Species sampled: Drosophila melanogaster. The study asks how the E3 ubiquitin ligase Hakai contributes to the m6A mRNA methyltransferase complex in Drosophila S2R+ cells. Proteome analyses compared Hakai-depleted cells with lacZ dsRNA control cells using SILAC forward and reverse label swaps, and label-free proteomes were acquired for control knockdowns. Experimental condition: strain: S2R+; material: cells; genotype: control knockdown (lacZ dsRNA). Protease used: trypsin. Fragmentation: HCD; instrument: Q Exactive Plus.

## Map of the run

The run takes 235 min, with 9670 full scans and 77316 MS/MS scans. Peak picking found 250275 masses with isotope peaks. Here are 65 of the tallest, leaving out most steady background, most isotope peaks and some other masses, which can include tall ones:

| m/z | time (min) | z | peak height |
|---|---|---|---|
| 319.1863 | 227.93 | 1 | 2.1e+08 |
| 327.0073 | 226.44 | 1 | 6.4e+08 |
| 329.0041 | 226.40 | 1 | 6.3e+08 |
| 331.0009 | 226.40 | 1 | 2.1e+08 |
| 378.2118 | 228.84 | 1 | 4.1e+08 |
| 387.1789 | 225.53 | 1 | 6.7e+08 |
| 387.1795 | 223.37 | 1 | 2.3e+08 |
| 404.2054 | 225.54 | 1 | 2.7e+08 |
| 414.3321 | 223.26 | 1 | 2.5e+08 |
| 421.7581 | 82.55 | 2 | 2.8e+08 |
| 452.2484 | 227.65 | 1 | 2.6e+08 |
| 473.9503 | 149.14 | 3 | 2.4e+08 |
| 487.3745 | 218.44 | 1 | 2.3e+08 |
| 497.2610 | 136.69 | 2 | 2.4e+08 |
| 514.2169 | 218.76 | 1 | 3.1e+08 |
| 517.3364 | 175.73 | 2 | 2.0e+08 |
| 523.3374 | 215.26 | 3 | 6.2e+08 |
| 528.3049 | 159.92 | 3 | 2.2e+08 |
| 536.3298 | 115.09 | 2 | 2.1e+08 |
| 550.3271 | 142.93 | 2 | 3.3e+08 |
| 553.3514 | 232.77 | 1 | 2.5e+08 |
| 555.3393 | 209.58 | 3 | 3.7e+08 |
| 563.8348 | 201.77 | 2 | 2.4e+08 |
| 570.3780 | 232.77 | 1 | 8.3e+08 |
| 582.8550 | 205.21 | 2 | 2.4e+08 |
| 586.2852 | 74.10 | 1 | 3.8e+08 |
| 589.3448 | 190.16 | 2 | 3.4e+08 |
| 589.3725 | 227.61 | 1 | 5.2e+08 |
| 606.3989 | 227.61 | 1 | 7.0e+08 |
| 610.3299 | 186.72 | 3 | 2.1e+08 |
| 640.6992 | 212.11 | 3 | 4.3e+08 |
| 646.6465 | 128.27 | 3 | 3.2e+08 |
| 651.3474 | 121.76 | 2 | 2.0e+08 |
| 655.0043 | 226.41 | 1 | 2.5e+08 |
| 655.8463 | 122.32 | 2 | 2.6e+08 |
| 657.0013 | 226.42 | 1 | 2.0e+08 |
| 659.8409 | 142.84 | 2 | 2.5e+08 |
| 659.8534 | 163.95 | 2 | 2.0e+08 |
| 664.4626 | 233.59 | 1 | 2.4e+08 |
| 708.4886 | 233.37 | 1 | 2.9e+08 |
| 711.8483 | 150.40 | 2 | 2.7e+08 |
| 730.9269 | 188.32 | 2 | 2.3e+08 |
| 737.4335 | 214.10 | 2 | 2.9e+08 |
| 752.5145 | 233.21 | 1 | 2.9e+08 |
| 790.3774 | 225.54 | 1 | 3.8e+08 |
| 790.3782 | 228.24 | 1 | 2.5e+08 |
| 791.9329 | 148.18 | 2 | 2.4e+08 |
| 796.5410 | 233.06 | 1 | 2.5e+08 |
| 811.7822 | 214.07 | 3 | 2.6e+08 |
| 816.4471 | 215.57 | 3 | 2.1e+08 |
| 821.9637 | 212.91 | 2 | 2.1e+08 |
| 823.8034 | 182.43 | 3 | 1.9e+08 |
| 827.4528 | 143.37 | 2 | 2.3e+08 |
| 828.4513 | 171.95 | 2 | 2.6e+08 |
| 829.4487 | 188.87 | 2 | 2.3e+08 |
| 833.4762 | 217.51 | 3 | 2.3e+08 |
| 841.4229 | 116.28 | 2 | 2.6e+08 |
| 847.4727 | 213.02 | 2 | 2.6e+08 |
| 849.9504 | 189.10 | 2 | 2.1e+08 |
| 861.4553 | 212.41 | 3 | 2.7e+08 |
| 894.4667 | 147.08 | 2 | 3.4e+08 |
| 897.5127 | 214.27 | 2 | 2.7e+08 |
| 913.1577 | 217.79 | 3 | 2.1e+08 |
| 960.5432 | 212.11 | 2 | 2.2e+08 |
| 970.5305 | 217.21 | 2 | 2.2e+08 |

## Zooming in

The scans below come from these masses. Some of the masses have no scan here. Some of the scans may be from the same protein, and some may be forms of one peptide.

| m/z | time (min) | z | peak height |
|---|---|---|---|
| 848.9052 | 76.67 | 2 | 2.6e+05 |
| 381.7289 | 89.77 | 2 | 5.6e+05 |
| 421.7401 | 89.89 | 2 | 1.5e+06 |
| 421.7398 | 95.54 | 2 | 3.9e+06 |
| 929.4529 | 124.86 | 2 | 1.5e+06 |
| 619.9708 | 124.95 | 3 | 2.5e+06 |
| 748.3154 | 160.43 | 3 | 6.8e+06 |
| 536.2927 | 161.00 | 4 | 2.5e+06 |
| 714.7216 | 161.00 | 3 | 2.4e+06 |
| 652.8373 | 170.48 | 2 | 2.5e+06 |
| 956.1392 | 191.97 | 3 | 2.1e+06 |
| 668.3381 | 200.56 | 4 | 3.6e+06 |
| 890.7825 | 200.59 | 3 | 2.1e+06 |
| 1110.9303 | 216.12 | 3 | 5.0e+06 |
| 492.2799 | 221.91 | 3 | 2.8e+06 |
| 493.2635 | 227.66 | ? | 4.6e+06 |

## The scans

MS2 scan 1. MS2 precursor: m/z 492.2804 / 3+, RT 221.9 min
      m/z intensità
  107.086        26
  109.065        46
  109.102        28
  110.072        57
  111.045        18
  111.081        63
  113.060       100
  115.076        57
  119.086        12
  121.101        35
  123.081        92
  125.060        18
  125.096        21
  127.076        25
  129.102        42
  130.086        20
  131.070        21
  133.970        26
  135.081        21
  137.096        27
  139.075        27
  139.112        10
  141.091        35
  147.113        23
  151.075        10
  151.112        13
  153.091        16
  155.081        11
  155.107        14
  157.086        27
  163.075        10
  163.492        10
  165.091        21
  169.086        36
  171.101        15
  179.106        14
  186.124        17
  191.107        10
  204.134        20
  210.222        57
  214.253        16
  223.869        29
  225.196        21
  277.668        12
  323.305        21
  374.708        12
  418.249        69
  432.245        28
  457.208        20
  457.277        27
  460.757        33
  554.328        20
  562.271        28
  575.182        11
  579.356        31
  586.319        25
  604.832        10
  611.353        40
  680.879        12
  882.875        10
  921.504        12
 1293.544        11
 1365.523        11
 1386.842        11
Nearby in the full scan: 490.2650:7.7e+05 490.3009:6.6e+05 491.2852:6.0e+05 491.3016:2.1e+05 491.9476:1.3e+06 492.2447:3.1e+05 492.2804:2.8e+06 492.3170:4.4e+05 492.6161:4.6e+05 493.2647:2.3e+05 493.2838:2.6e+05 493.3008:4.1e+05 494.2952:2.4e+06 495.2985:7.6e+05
Suggested sequence: unidentified

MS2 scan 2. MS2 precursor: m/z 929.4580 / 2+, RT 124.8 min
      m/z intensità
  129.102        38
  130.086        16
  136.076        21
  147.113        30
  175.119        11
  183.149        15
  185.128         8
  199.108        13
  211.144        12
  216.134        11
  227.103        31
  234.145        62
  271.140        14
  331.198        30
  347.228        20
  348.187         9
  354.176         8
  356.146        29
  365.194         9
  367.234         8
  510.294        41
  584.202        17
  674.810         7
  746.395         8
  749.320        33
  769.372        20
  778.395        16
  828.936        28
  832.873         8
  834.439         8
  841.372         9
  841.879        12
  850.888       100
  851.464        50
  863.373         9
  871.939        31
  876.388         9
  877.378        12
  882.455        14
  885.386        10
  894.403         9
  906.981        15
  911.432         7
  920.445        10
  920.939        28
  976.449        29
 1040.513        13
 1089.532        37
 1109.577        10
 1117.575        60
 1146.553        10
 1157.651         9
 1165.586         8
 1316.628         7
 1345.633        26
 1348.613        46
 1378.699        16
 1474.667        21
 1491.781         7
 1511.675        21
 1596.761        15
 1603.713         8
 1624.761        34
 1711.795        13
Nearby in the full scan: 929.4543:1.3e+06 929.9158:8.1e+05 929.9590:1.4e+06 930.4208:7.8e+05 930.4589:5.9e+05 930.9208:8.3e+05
Suggested sequence: DFNRTDQVLGSDYLSK
Confidence: 90%
Other candidates: none in contention
From: LMBR1 domain-containing protein 2 homolog (CG8135, Q8MRQ4)
Fragment annotation:
129.10: y1-H2O
130.09: y1-NH3
136.08: imm Y
147.11: y1
216.13: y2-H2O
234.15: y2
347.23: y3
510.29: y4
674.81: b12 2+
749.32: b6
769.37: y7
871.94: y15 2+
877.38: b7
882.46: y8
920.45: parent-H2O 2+
920.94: parent-NH3 2+
976.45: b8
1089.53: b9
1109.58: y10
1146.55: b10
1348.61: b12
1511.68: b13
1596.76: a14
1624.76: b14
1711.80: b15
Probable second peptide in the scan: ASPEEC[+125.0477]PELSTEINSK (2+), giving y3 348.19, y7 778.40, y10 1117.58, y11 1345.63, y12 1474.67, y13 1603.71

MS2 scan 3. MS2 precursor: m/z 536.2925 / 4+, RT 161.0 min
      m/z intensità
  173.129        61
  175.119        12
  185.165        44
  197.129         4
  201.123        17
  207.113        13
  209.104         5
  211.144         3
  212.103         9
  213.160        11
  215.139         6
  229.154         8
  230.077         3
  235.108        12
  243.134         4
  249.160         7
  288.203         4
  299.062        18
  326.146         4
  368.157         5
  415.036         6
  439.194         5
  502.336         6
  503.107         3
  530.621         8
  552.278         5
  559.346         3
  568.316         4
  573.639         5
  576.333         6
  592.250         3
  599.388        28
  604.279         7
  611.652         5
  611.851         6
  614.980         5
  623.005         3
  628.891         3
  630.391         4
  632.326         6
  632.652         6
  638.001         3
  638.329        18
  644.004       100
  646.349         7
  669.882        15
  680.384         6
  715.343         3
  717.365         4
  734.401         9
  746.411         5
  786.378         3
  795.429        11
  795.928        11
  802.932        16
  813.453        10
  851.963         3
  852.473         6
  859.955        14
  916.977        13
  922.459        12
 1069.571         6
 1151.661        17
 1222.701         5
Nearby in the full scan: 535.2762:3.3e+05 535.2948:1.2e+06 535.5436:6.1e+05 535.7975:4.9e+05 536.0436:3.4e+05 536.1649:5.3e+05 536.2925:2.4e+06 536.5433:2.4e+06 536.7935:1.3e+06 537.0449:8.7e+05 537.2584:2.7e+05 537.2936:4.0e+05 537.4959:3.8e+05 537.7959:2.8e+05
Suggested sequence: VIPNNHELRPC[+125.0477]LETILR
Confidence: 99%
Other candidates: none in contention
From: LMBR1 domain-containing protein 2 homolog (CG8135, Q8MRQ4)
Fragment annotation:
175.12: y1
185.17: a2
213.16: b2
288.20: y2
326.15: internal PNN
502.34: y4
573.64: y13 3+
592.25: internal PNNHE
611.65: y14 3+
644.00: y15 3+
669.88: y10 2+
734.40: y11 2+
802.93: y12 2+
859.96: y13 2+
916.98: y14 2+
1069.57: y8

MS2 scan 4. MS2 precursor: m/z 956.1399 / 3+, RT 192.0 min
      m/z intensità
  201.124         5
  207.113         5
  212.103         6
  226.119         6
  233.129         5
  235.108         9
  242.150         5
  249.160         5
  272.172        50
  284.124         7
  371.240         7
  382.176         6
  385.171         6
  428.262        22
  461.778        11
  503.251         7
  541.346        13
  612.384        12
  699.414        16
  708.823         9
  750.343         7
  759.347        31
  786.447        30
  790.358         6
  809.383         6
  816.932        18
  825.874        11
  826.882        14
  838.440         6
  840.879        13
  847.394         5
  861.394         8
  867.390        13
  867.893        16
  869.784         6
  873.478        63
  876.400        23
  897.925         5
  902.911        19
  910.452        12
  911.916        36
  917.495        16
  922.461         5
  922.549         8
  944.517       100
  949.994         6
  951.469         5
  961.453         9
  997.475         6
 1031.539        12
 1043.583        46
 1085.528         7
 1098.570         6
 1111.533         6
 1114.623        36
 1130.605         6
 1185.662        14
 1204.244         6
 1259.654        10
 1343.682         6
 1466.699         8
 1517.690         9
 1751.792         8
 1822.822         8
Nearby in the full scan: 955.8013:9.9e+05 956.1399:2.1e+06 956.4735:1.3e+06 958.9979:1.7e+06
Suggested sequence: TPADGLLRDGDGSFDYAAVASSSALGVPR selected as M+1
Confidence: 99%
Other candidates: none in contention
From: LMBR1 domain-containing protein 2 homolog (CG8135, Q8MRQ4)
Fragment annotation:
207.11: internal SF-CO
235.11: internal SF
242.15: a3
272.17: y2
284.12: internal PAD
371.24: y3
385.17: b4
428.26: y4
541.35: y5
612.38: y6
699.41: y7
750.34: b15-H2O 2+
759.35: b15 2+
786.45: y8
840.88: b16 2+
867.39: b17-H2O 2+
867.89: b17-H2O 2+ isotope
873.48: y9
876.40: b17 2+
902.91: b18-H2O 2+
911.92: b18 2+
922.46: b9-NH3
944.52: y10
961.45: b19 2+
1043.58: y11
1111.53: b11
1114.62: y12
1185.66: y13
1517.69: b15
1751.79: b17
1822.82: b18

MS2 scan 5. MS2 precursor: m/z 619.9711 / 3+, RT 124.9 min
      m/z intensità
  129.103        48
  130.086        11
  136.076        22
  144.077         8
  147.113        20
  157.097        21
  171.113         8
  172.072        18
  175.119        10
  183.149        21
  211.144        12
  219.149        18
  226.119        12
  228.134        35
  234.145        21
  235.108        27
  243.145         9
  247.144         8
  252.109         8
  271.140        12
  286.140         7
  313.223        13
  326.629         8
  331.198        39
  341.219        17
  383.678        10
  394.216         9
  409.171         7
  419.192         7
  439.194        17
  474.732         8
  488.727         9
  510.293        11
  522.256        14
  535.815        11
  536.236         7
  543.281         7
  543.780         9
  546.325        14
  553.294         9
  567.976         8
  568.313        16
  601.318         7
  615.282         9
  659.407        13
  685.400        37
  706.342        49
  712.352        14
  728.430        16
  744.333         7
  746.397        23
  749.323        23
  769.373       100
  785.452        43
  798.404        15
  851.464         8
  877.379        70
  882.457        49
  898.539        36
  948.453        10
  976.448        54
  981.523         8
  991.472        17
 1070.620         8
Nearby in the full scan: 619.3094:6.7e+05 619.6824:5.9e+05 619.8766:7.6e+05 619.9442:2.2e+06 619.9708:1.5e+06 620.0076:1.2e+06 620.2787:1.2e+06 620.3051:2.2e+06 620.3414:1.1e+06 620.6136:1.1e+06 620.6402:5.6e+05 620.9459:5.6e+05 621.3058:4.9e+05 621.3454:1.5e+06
Same neutral mass as scan 2, at another charge and at about the same time. Shared peaks include scan 2's b6, b7, b8, y1, y2, y4, y7 and y8.
Suggested sequence: DFNRTDQVLGSDYLSK
Confidence: 99%
Other candidates: none in contention
From: LMBR1 domain-containing protein 2 homolog (CG8135, Q8MRQ4)
Fragment annotation:
129.10: y1-H2O
130.09: y1-NH3
136.08: imm Y
147.11: y1
234.15: y2
235.11: a2
341.22: internal QVL
439.19: b7 2+
488.73: b8 2+
510.29: y4
712.35: y6
749.32: b6
769.37: y7
798.40: y14 2+
877.38: b7
882.46: y8
948.45: a8
976.45: b8
981.52: y9

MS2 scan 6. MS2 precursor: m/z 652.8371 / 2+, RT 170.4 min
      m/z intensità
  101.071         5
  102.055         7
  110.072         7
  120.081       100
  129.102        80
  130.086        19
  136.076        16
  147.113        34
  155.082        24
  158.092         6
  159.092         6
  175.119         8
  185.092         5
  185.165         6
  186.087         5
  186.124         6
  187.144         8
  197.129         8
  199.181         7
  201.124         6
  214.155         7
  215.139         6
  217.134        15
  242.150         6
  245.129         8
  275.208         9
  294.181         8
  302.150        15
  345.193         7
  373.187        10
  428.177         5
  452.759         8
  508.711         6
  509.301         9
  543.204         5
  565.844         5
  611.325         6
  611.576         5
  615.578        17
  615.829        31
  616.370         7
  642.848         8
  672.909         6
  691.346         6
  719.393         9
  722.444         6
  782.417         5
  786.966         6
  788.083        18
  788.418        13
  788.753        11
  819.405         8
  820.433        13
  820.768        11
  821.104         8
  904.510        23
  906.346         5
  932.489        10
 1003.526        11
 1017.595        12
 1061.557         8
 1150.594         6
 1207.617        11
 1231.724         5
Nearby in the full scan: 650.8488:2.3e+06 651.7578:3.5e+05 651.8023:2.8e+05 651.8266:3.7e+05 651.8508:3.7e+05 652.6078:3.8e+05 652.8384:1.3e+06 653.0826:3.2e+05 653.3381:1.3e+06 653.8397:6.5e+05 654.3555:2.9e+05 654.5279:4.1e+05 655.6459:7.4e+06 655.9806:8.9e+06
Suggested sequence: PGFALQYAYFK
Confidence: 99%
Other candidates: none in contention
From: LMBR1 domain-containing protein 2 homolog (CG8135, Q8MRQ4)
Fragment annotation:
101.07: imm Q
120.08: imm F
129.10: y1-H2O
130.09: y1-NH3
136.08: imm Y
147.11: y1
155.08: b2
294.18: y2
302.15: b3
345.19: a4
373.19: b4
691.35: y5
819.41: y6
932.49: y7
1003.53: y8
1150.59: y9
1207.62: y10

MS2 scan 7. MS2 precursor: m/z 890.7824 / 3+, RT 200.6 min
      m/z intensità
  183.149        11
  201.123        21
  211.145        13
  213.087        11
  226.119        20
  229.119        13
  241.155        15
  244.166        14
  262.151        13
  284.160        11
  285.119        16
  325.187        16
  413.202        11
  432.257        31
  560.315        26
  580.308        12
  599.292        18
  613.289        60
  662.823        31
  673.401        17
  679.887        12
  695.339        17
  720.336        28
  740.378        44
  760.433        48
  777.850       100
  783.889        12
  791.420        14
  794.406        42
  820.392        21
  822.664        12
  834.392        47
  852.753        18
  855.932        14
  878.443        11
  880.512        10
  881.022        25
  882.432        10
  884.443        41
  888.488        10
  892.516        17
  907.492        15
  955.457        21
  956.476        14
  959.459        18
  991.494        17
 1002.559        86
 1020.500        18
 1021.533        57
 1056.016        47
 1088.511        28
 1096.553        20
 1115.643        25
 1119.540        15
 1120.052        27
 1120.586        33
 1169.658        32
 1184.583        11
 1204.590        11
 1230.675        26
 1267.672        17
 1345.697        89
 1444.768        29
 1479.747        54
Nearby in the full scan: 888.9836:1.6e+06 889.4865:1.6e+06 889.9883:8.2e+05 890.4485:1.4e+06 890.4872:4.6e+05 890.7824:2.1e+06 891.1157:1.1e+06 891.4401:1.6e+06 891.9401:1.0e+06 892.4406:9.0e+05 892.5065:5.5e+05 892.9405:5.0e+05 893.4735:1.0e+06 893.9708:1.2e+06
Suggested sequence: LSTEKAEAEEHVDDILESLQGLSR selected as M+1
Confidence: 99%
Other candidates: none in contention
From: LMBR1 domain-containing protein 2 homolog (CG8135, Q8MRQ4)
Fragment annotation:
201.12: b2
229.12: internal DI
262.15: y2
284.16: b3-H2O
413.20: b4-H2O
432.26: y4
560.32: y5
613.29: b11 2+
662.82: b12 2+
673.40: y6
720.34: b13 2+
760.43: y7
777.85: b14 2+
791.42: y14 2+
834.39: b15 2+
852.75: y23 3+
855.93: y15 2+
884.44: parent-H2O 3+
955.46: b17 2+
1002.56: y9
1020.50: y18 2+
1056.02: y19 2+
1088.51: b10
1115.64: y10
1119.54: b20 2+
1184.58: y21 2+
1204.59: b22 2+
1230.68: y11
1345.70: y12
1444.77: y13

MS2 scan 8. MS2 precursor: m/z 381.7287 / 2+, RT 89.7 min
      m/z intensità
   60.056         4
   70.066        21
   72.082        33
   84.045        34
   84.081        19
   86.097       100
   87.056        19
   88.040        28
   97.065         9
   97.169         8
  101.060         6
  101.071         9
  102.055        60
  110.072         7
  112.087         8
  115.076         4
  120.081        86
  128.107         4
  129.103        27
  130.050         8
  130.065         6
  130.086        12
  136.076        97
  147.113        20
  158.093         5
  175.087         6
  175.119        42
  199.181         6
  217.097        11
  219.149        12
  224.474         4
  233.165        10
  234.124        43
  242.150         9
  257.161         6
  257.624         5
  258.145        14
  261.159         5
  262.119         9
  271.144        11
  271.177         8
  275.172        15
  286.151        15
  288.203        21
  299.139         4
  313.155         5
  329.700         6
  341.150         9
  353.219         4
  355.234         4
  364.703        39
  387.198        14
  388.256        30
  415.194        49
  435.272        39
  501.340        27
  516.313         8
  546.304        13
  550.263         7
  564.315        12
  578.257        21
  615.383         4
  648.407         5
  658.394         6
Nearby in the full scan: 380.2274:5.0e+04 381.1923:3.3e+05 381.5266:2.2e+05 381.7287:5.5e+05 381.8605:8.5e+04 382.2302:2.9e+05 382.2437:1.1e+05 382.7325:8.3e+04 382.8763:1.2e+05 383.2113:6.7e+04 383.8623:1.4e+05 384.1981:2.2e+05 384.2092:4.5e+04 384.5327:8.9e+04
Suggested sequence: NFLALGK
Confidence: 75%
Other candidates: NFLLAGK, probability 15%
The peaks leave doubt about the order of one residue pair.
From: Venom allergen-1 (Dmel\CG17974, Q9W2H3), if the peptide is right
Fragment annotation (best match):
84.08: imm K-NH3
86.10: imm L/I
87.06: a1
120.08: imm F
129.10: y1-H2O
130.09: y1-NH3
147.11: y1
234.12: a2
242.15: internal ALG
262.12: b2
355.23: internal LALG
388.26: y4
501.34: y5
648.41: y6
Probable second peptide in the scan: REEYEFLR (3+), giving y1 175.12, b2 286.15, y2 288.20, b3 415.19, y3 435.27, y4 564.32, b4 578.26

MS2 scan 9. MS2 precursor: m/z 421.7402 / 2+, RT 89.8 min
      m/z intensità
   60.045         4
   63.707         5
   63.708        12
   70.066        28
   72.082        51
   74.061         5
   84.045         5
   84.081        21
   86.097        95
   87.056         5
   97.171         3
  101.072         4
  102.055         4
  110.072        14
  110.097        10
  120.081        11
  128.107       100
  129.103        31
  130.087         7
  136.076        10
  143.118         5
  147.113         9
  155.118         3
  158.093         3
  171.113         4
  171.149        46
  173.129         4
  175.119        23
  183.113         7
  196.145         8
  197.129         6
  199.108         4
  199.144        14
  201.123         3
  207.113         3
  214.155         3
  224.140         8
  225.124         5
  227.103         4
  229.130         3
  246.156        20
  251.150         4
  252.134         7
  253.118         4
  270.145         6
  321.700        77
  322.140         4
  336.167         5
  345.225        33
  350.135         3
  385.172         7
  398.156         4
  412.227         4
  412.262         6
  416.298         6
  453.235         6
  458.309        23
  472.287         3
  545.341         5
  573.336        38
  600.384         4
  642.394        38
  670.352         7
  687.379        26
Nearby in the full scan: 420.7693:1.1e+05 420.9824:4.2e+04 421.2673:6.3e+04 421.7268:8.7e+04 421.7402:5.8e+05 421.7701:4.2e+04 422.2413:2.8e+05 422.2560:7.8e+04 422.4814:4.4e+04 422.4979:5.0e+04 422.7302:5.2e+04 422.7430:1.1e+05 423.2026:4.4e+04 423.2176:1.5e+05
Suggested sequence: TPADGLLR
Confidence: 90%
Other candidates: none in contention
From: LMBR1 domain-containing protein 2 homolog (CG8135, Q8MRQ4)
Fragment annotation:
70.07: imm P
74.06: a1
86.10: imm L/I
158.09: y1-NH3
171.11: a2
175.12: y1
199.11: b2
252.13: b3-H2O
270.15: b3
385.17: b4
458.31: y4
573.34: y5

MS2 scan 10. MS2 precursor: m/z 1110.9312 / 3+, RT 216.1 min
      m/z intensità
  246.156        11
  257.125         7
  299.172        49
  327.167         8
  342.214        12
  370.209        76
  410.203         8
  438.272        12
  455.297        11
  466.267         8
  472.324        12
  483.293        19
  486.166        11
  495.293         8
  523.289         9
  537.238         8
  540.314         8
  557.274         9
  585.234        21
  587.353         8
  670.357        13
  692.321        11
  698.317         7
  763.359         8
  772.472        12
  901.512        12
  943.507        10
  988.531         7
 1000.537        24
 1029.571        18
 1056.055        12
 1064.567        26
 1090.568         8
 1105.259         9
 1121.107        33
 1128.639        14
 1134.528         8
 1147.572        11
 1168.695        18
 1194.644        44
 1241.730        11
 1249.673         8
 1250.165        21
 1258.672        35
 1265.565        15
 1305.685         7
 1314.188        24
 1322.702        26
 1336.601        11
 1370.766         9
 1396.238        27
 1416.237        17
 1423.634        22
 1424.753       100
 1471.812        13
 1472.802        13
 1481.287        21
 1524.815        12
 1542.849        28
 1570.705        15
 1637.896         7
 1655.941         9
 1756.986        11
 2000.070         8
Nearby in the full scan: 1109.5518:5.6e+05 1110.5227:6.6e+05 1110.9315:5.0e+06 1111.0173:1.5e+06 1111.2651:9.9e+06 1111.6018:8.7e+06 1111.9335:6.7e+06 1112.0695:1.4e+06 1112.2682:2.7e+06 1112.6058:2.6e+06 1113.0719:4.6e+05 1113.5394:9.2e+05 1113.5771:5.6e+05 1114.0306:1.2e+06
Suggested sequence: ALNALGFQQFLQNETIATELVQEGKDLIAR
Confidence: 99%
Other candidates: none in contention
From: LMBR1 domain-containing protein 2 homolog (CG8135, Q8MRQ4)
Fragment annotation:
246.16: y2
257.13: internal QQ
299.17: b3
342.21: y3-NH3
370.21: b4
455.30: y4-NH3
466.27: b5-NH3
472.32: y4
483.29: b5
523.29: b6-NH3
540.31: b6
587.35: y5
670.36: b7-NH3
772.47: y7
901.51: y8
943.51: b9
1000.54: y18 2+
1029.57: y9
1056.06: y19-NH3 2+
1064.57: y19 2+
1090.57: b10
1105.26: parent-NH3 3+
1121.11: y20 2+
1128.64: y10
1194.64: y21 2+
1241.73: y11
1249.67: y22-H2O 2+
1250.17: y22-NH3 2+
1258.67: y22 2+
1314.19: y23-NH3 2+
1322.70: y23 2+
1370.77: y12
1396.24: y24 2+
1416.24: y25-NH3 2+
1424.75: y25 2+
1471.81: y13
1481.29: y26 2+
1542.85: y14
1655.94: y15
1756.99: y16
2000.07: y18

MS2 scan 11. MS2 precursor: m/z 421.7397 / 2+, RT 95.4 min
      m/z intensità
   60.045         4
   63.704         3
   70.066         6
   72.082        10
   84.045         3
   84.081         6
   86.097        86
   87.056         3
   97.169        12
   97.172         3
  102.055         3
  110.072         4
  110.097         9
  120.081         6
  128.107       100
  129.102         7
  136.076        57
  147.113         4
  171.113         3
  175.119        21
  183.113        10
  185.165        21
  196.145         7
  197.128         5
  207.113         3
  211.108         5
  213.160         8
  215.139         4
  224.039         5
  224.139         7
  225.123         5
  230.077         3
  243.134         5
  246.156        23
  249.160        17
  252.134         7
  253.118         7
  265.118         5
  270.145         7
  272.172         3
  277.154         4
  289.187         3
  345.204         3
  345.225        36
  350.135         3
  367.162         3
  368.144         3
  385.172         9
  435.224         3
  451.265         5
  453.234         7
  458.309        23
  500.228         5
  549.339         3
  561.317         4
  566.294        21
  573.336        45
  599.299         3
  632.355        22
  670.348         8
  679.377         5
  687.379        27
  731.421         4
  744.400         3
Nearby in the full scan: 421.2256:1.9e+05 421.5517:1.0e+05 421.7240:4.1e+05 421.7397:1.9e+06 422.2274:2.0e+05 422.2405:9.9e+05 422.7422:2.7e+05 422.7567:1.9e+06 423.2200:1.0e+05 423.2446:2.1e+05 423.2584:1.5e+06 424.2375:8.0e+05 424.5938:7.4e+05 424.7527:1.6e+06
The same precursor as scan 9, but 6 min later. Shared peaks include that scan's b3, b4, y1, y4 and y5.
Suggested sequence: TPADGLLR
Confidence: 75%
Other candidates: something else, probability 25%
From: LMBR1 domain-containing protein 2 homolog (CG8135, Q8MRQ4), if the peptide is right
Fragment annotation:
70.07: imm P
86.10: imm L/I
171.11: a2
175.12: y1
252.13: b3-H2O
270.15: b3
367.16: b4-H2O
385.17: b4
458.31: y4
573.34: y5

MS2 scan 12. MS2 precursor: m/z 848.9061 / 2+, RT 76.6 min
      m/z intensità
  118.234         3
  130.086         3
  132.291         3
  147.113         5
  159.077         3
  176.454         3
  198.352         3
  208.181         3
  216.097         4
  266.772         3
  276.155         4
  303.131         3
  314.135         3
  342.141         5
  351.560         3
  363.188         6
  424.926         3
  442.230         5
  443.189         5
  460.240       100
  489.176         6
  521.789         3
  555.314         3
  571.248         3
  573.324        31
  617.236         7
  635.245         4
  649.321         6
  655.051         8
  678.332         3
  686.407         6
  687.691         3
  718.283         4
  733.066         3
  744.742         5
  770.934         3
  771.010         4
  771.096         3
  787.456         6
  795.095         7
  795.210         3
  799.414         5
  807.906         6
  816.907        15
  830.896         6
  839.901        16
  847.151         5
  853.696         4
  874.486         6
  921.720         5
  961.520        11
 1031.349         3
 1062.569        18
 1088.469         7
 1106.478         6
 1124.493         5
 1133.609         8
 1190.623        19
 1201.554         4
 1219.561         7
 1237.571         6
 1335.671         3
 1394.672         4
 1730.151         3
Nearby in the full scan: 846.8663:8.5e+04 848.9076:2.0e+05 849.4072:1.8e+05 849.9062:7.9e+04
Suggested sequence: TGGSGM[+15.9949]GATSSTILPSEK
Confidence: 99%
Other candidates: none in contention
From: LMBR1 domain-containing protein 2 homolog (CG8135, Q8MRQ4)
Fragment annotation:
130.09: y1-NH3
147.11: y1
159.08: b2
216.10: b3
276.16: y2
303.13: b4
314.14: internal PSE
342.14: b5-H2O
363.19: y3
442.23: y4-H2O
443.19: b6-CH4SO
460.24: y4
489.18: b6-H2O
555.31: y5-H2O
571.25: b8-CH4SO
573.32: y5
617.24: b8-H2O
635.25: b8
686.41: y6
718.28: b9-H2O
787.46: y7
816.91: parent-CH4SO 2+
839.90: parent-H2O 2+
874.49: y8
961.52: y9
1062.57: y10
1106.48: b13-H2O
1124.49: b13
1133.61: y11
1190.62: y12
1219.56: b14-H2O
1237.57: b14
1394.67: y14

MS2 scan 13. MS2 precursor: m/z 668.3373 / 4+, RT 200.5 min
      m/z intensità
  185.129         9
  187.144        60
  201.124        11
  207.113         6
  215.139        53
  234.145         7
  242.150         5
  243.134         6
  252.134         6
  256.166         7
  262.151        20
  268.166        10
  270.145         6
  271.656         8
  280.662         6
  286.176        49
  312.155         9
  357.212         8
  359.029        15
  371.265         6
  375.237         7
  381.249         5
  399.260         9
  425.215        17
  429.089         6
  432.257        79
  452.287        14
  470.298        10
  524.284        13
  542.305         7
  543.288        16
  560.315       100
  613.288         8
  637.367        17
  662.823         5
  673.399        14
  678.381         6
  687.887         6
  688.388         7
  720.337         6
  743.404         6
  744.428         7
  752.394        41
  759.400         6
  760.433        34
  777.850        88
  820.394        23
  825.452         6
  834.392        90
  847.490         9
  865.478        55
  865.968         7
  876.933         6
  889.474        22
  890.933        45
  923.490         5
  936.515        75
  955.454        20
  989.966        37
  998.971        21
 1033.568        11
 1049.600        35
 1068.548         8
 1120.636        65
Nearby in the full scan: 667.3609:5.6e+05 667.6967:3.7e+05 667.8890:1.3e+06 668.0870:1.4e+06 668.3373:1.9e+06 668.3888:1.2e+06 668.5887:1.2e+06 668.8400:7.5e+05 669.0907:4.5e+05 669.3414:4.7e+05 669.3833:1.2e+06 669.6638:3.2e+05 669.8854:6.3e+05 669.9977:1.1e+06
Suggested sequence: LSTEKAEAEEHVDDILESLQGLSR selected as M+1
Confidence: 99%
Other candidates: none in contention
From: LMBR1 domain-containing protein 2 homolog (CG8135, Q8MRQ4)
Fragment annotation:
201.12: b2
215.14: internal LE-CO
242.15: internal LQ
243.13: internal LE
262.15: y2
271.66: y5-H2O 2+
280.66: y5 2+
375.24: y3
432.26: y4
542.31: y5-H2O
543.29: y5-NH3
560.32: y5
613.29: b11 2+
662.82: b12 2+
673.40: y6
720.34: b13 2+
743.40: y7-NH3
760.43: y7
777.85: b14 2+
834.39: b15 2+
889.47: y8
890.93: b16 2+
955.45: b17 2+
989.97: b18-H2O 2+
998.97: b18 2+

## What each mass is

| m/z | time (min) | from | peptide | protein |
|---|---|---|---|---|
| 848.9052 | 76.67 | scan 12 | TGGSGM[+15.9949]GATSSTILPSEK | CG8135 |
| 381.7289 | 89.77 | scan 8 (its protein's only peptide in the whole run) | NFLALGK (uncertain) | Venom allergen-1 (Q9W2H3), if the peptide is right (rests on one peptide) |
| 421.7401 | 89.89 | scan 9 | TPADGLLR | CG8135 |
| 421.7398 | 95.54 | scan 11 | TPADGLLR (uncertain) | CG8135, if the peptide is right |
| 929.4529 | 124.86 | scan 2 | DFNRTDQVLGSDYLSK | CG8135 |
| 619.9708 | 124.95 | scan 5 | DFNRTDQVLGSDYLSK | CG8135 |
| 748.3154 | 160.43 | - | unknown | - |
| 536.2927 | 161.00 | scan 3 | VIPNNHELRPC[+125.0477]LETILR | CG8135 |
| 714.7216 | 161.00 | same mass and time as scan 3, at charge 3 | VIPNNHELRPC[+125.0477]LETILR | CG8135 |
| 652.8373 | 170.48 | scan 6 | PGFALQYAYFK | CG8135 |
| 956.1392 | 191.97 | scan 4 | TPADGLLRDGDGSFDYAAVASSSALGVPR selected as M+1 | CG8135 |
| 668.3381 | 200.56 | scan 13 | LSTEKAEAEEHVDDILESLQGLSR selected as M+1 | CG8135 |
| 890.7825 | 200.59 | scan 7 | LSTEKAEAEEHVDDILESLQGLSR selected as M+1 | CG8135 |
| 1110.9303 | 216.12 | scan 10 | ALNALGFQQFLQNETIATELVQEGKDLIAR | CG8135 |
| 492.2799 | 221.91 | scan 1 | unknown | - |
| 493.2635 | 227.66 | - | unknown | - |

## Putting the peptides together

- Scans 2, 3, 4, 5, 6, 7, 9, 10, 12 and 13: 8 peptides of LMBR1 domain-containing protein 2 homolog (CG8135, Q8MRQ4). These scans cover residues 212-222, 226-266, 283-300, 546-575, 592-607 and 621-649 of its 694 residues. Scan 11 may belong here too.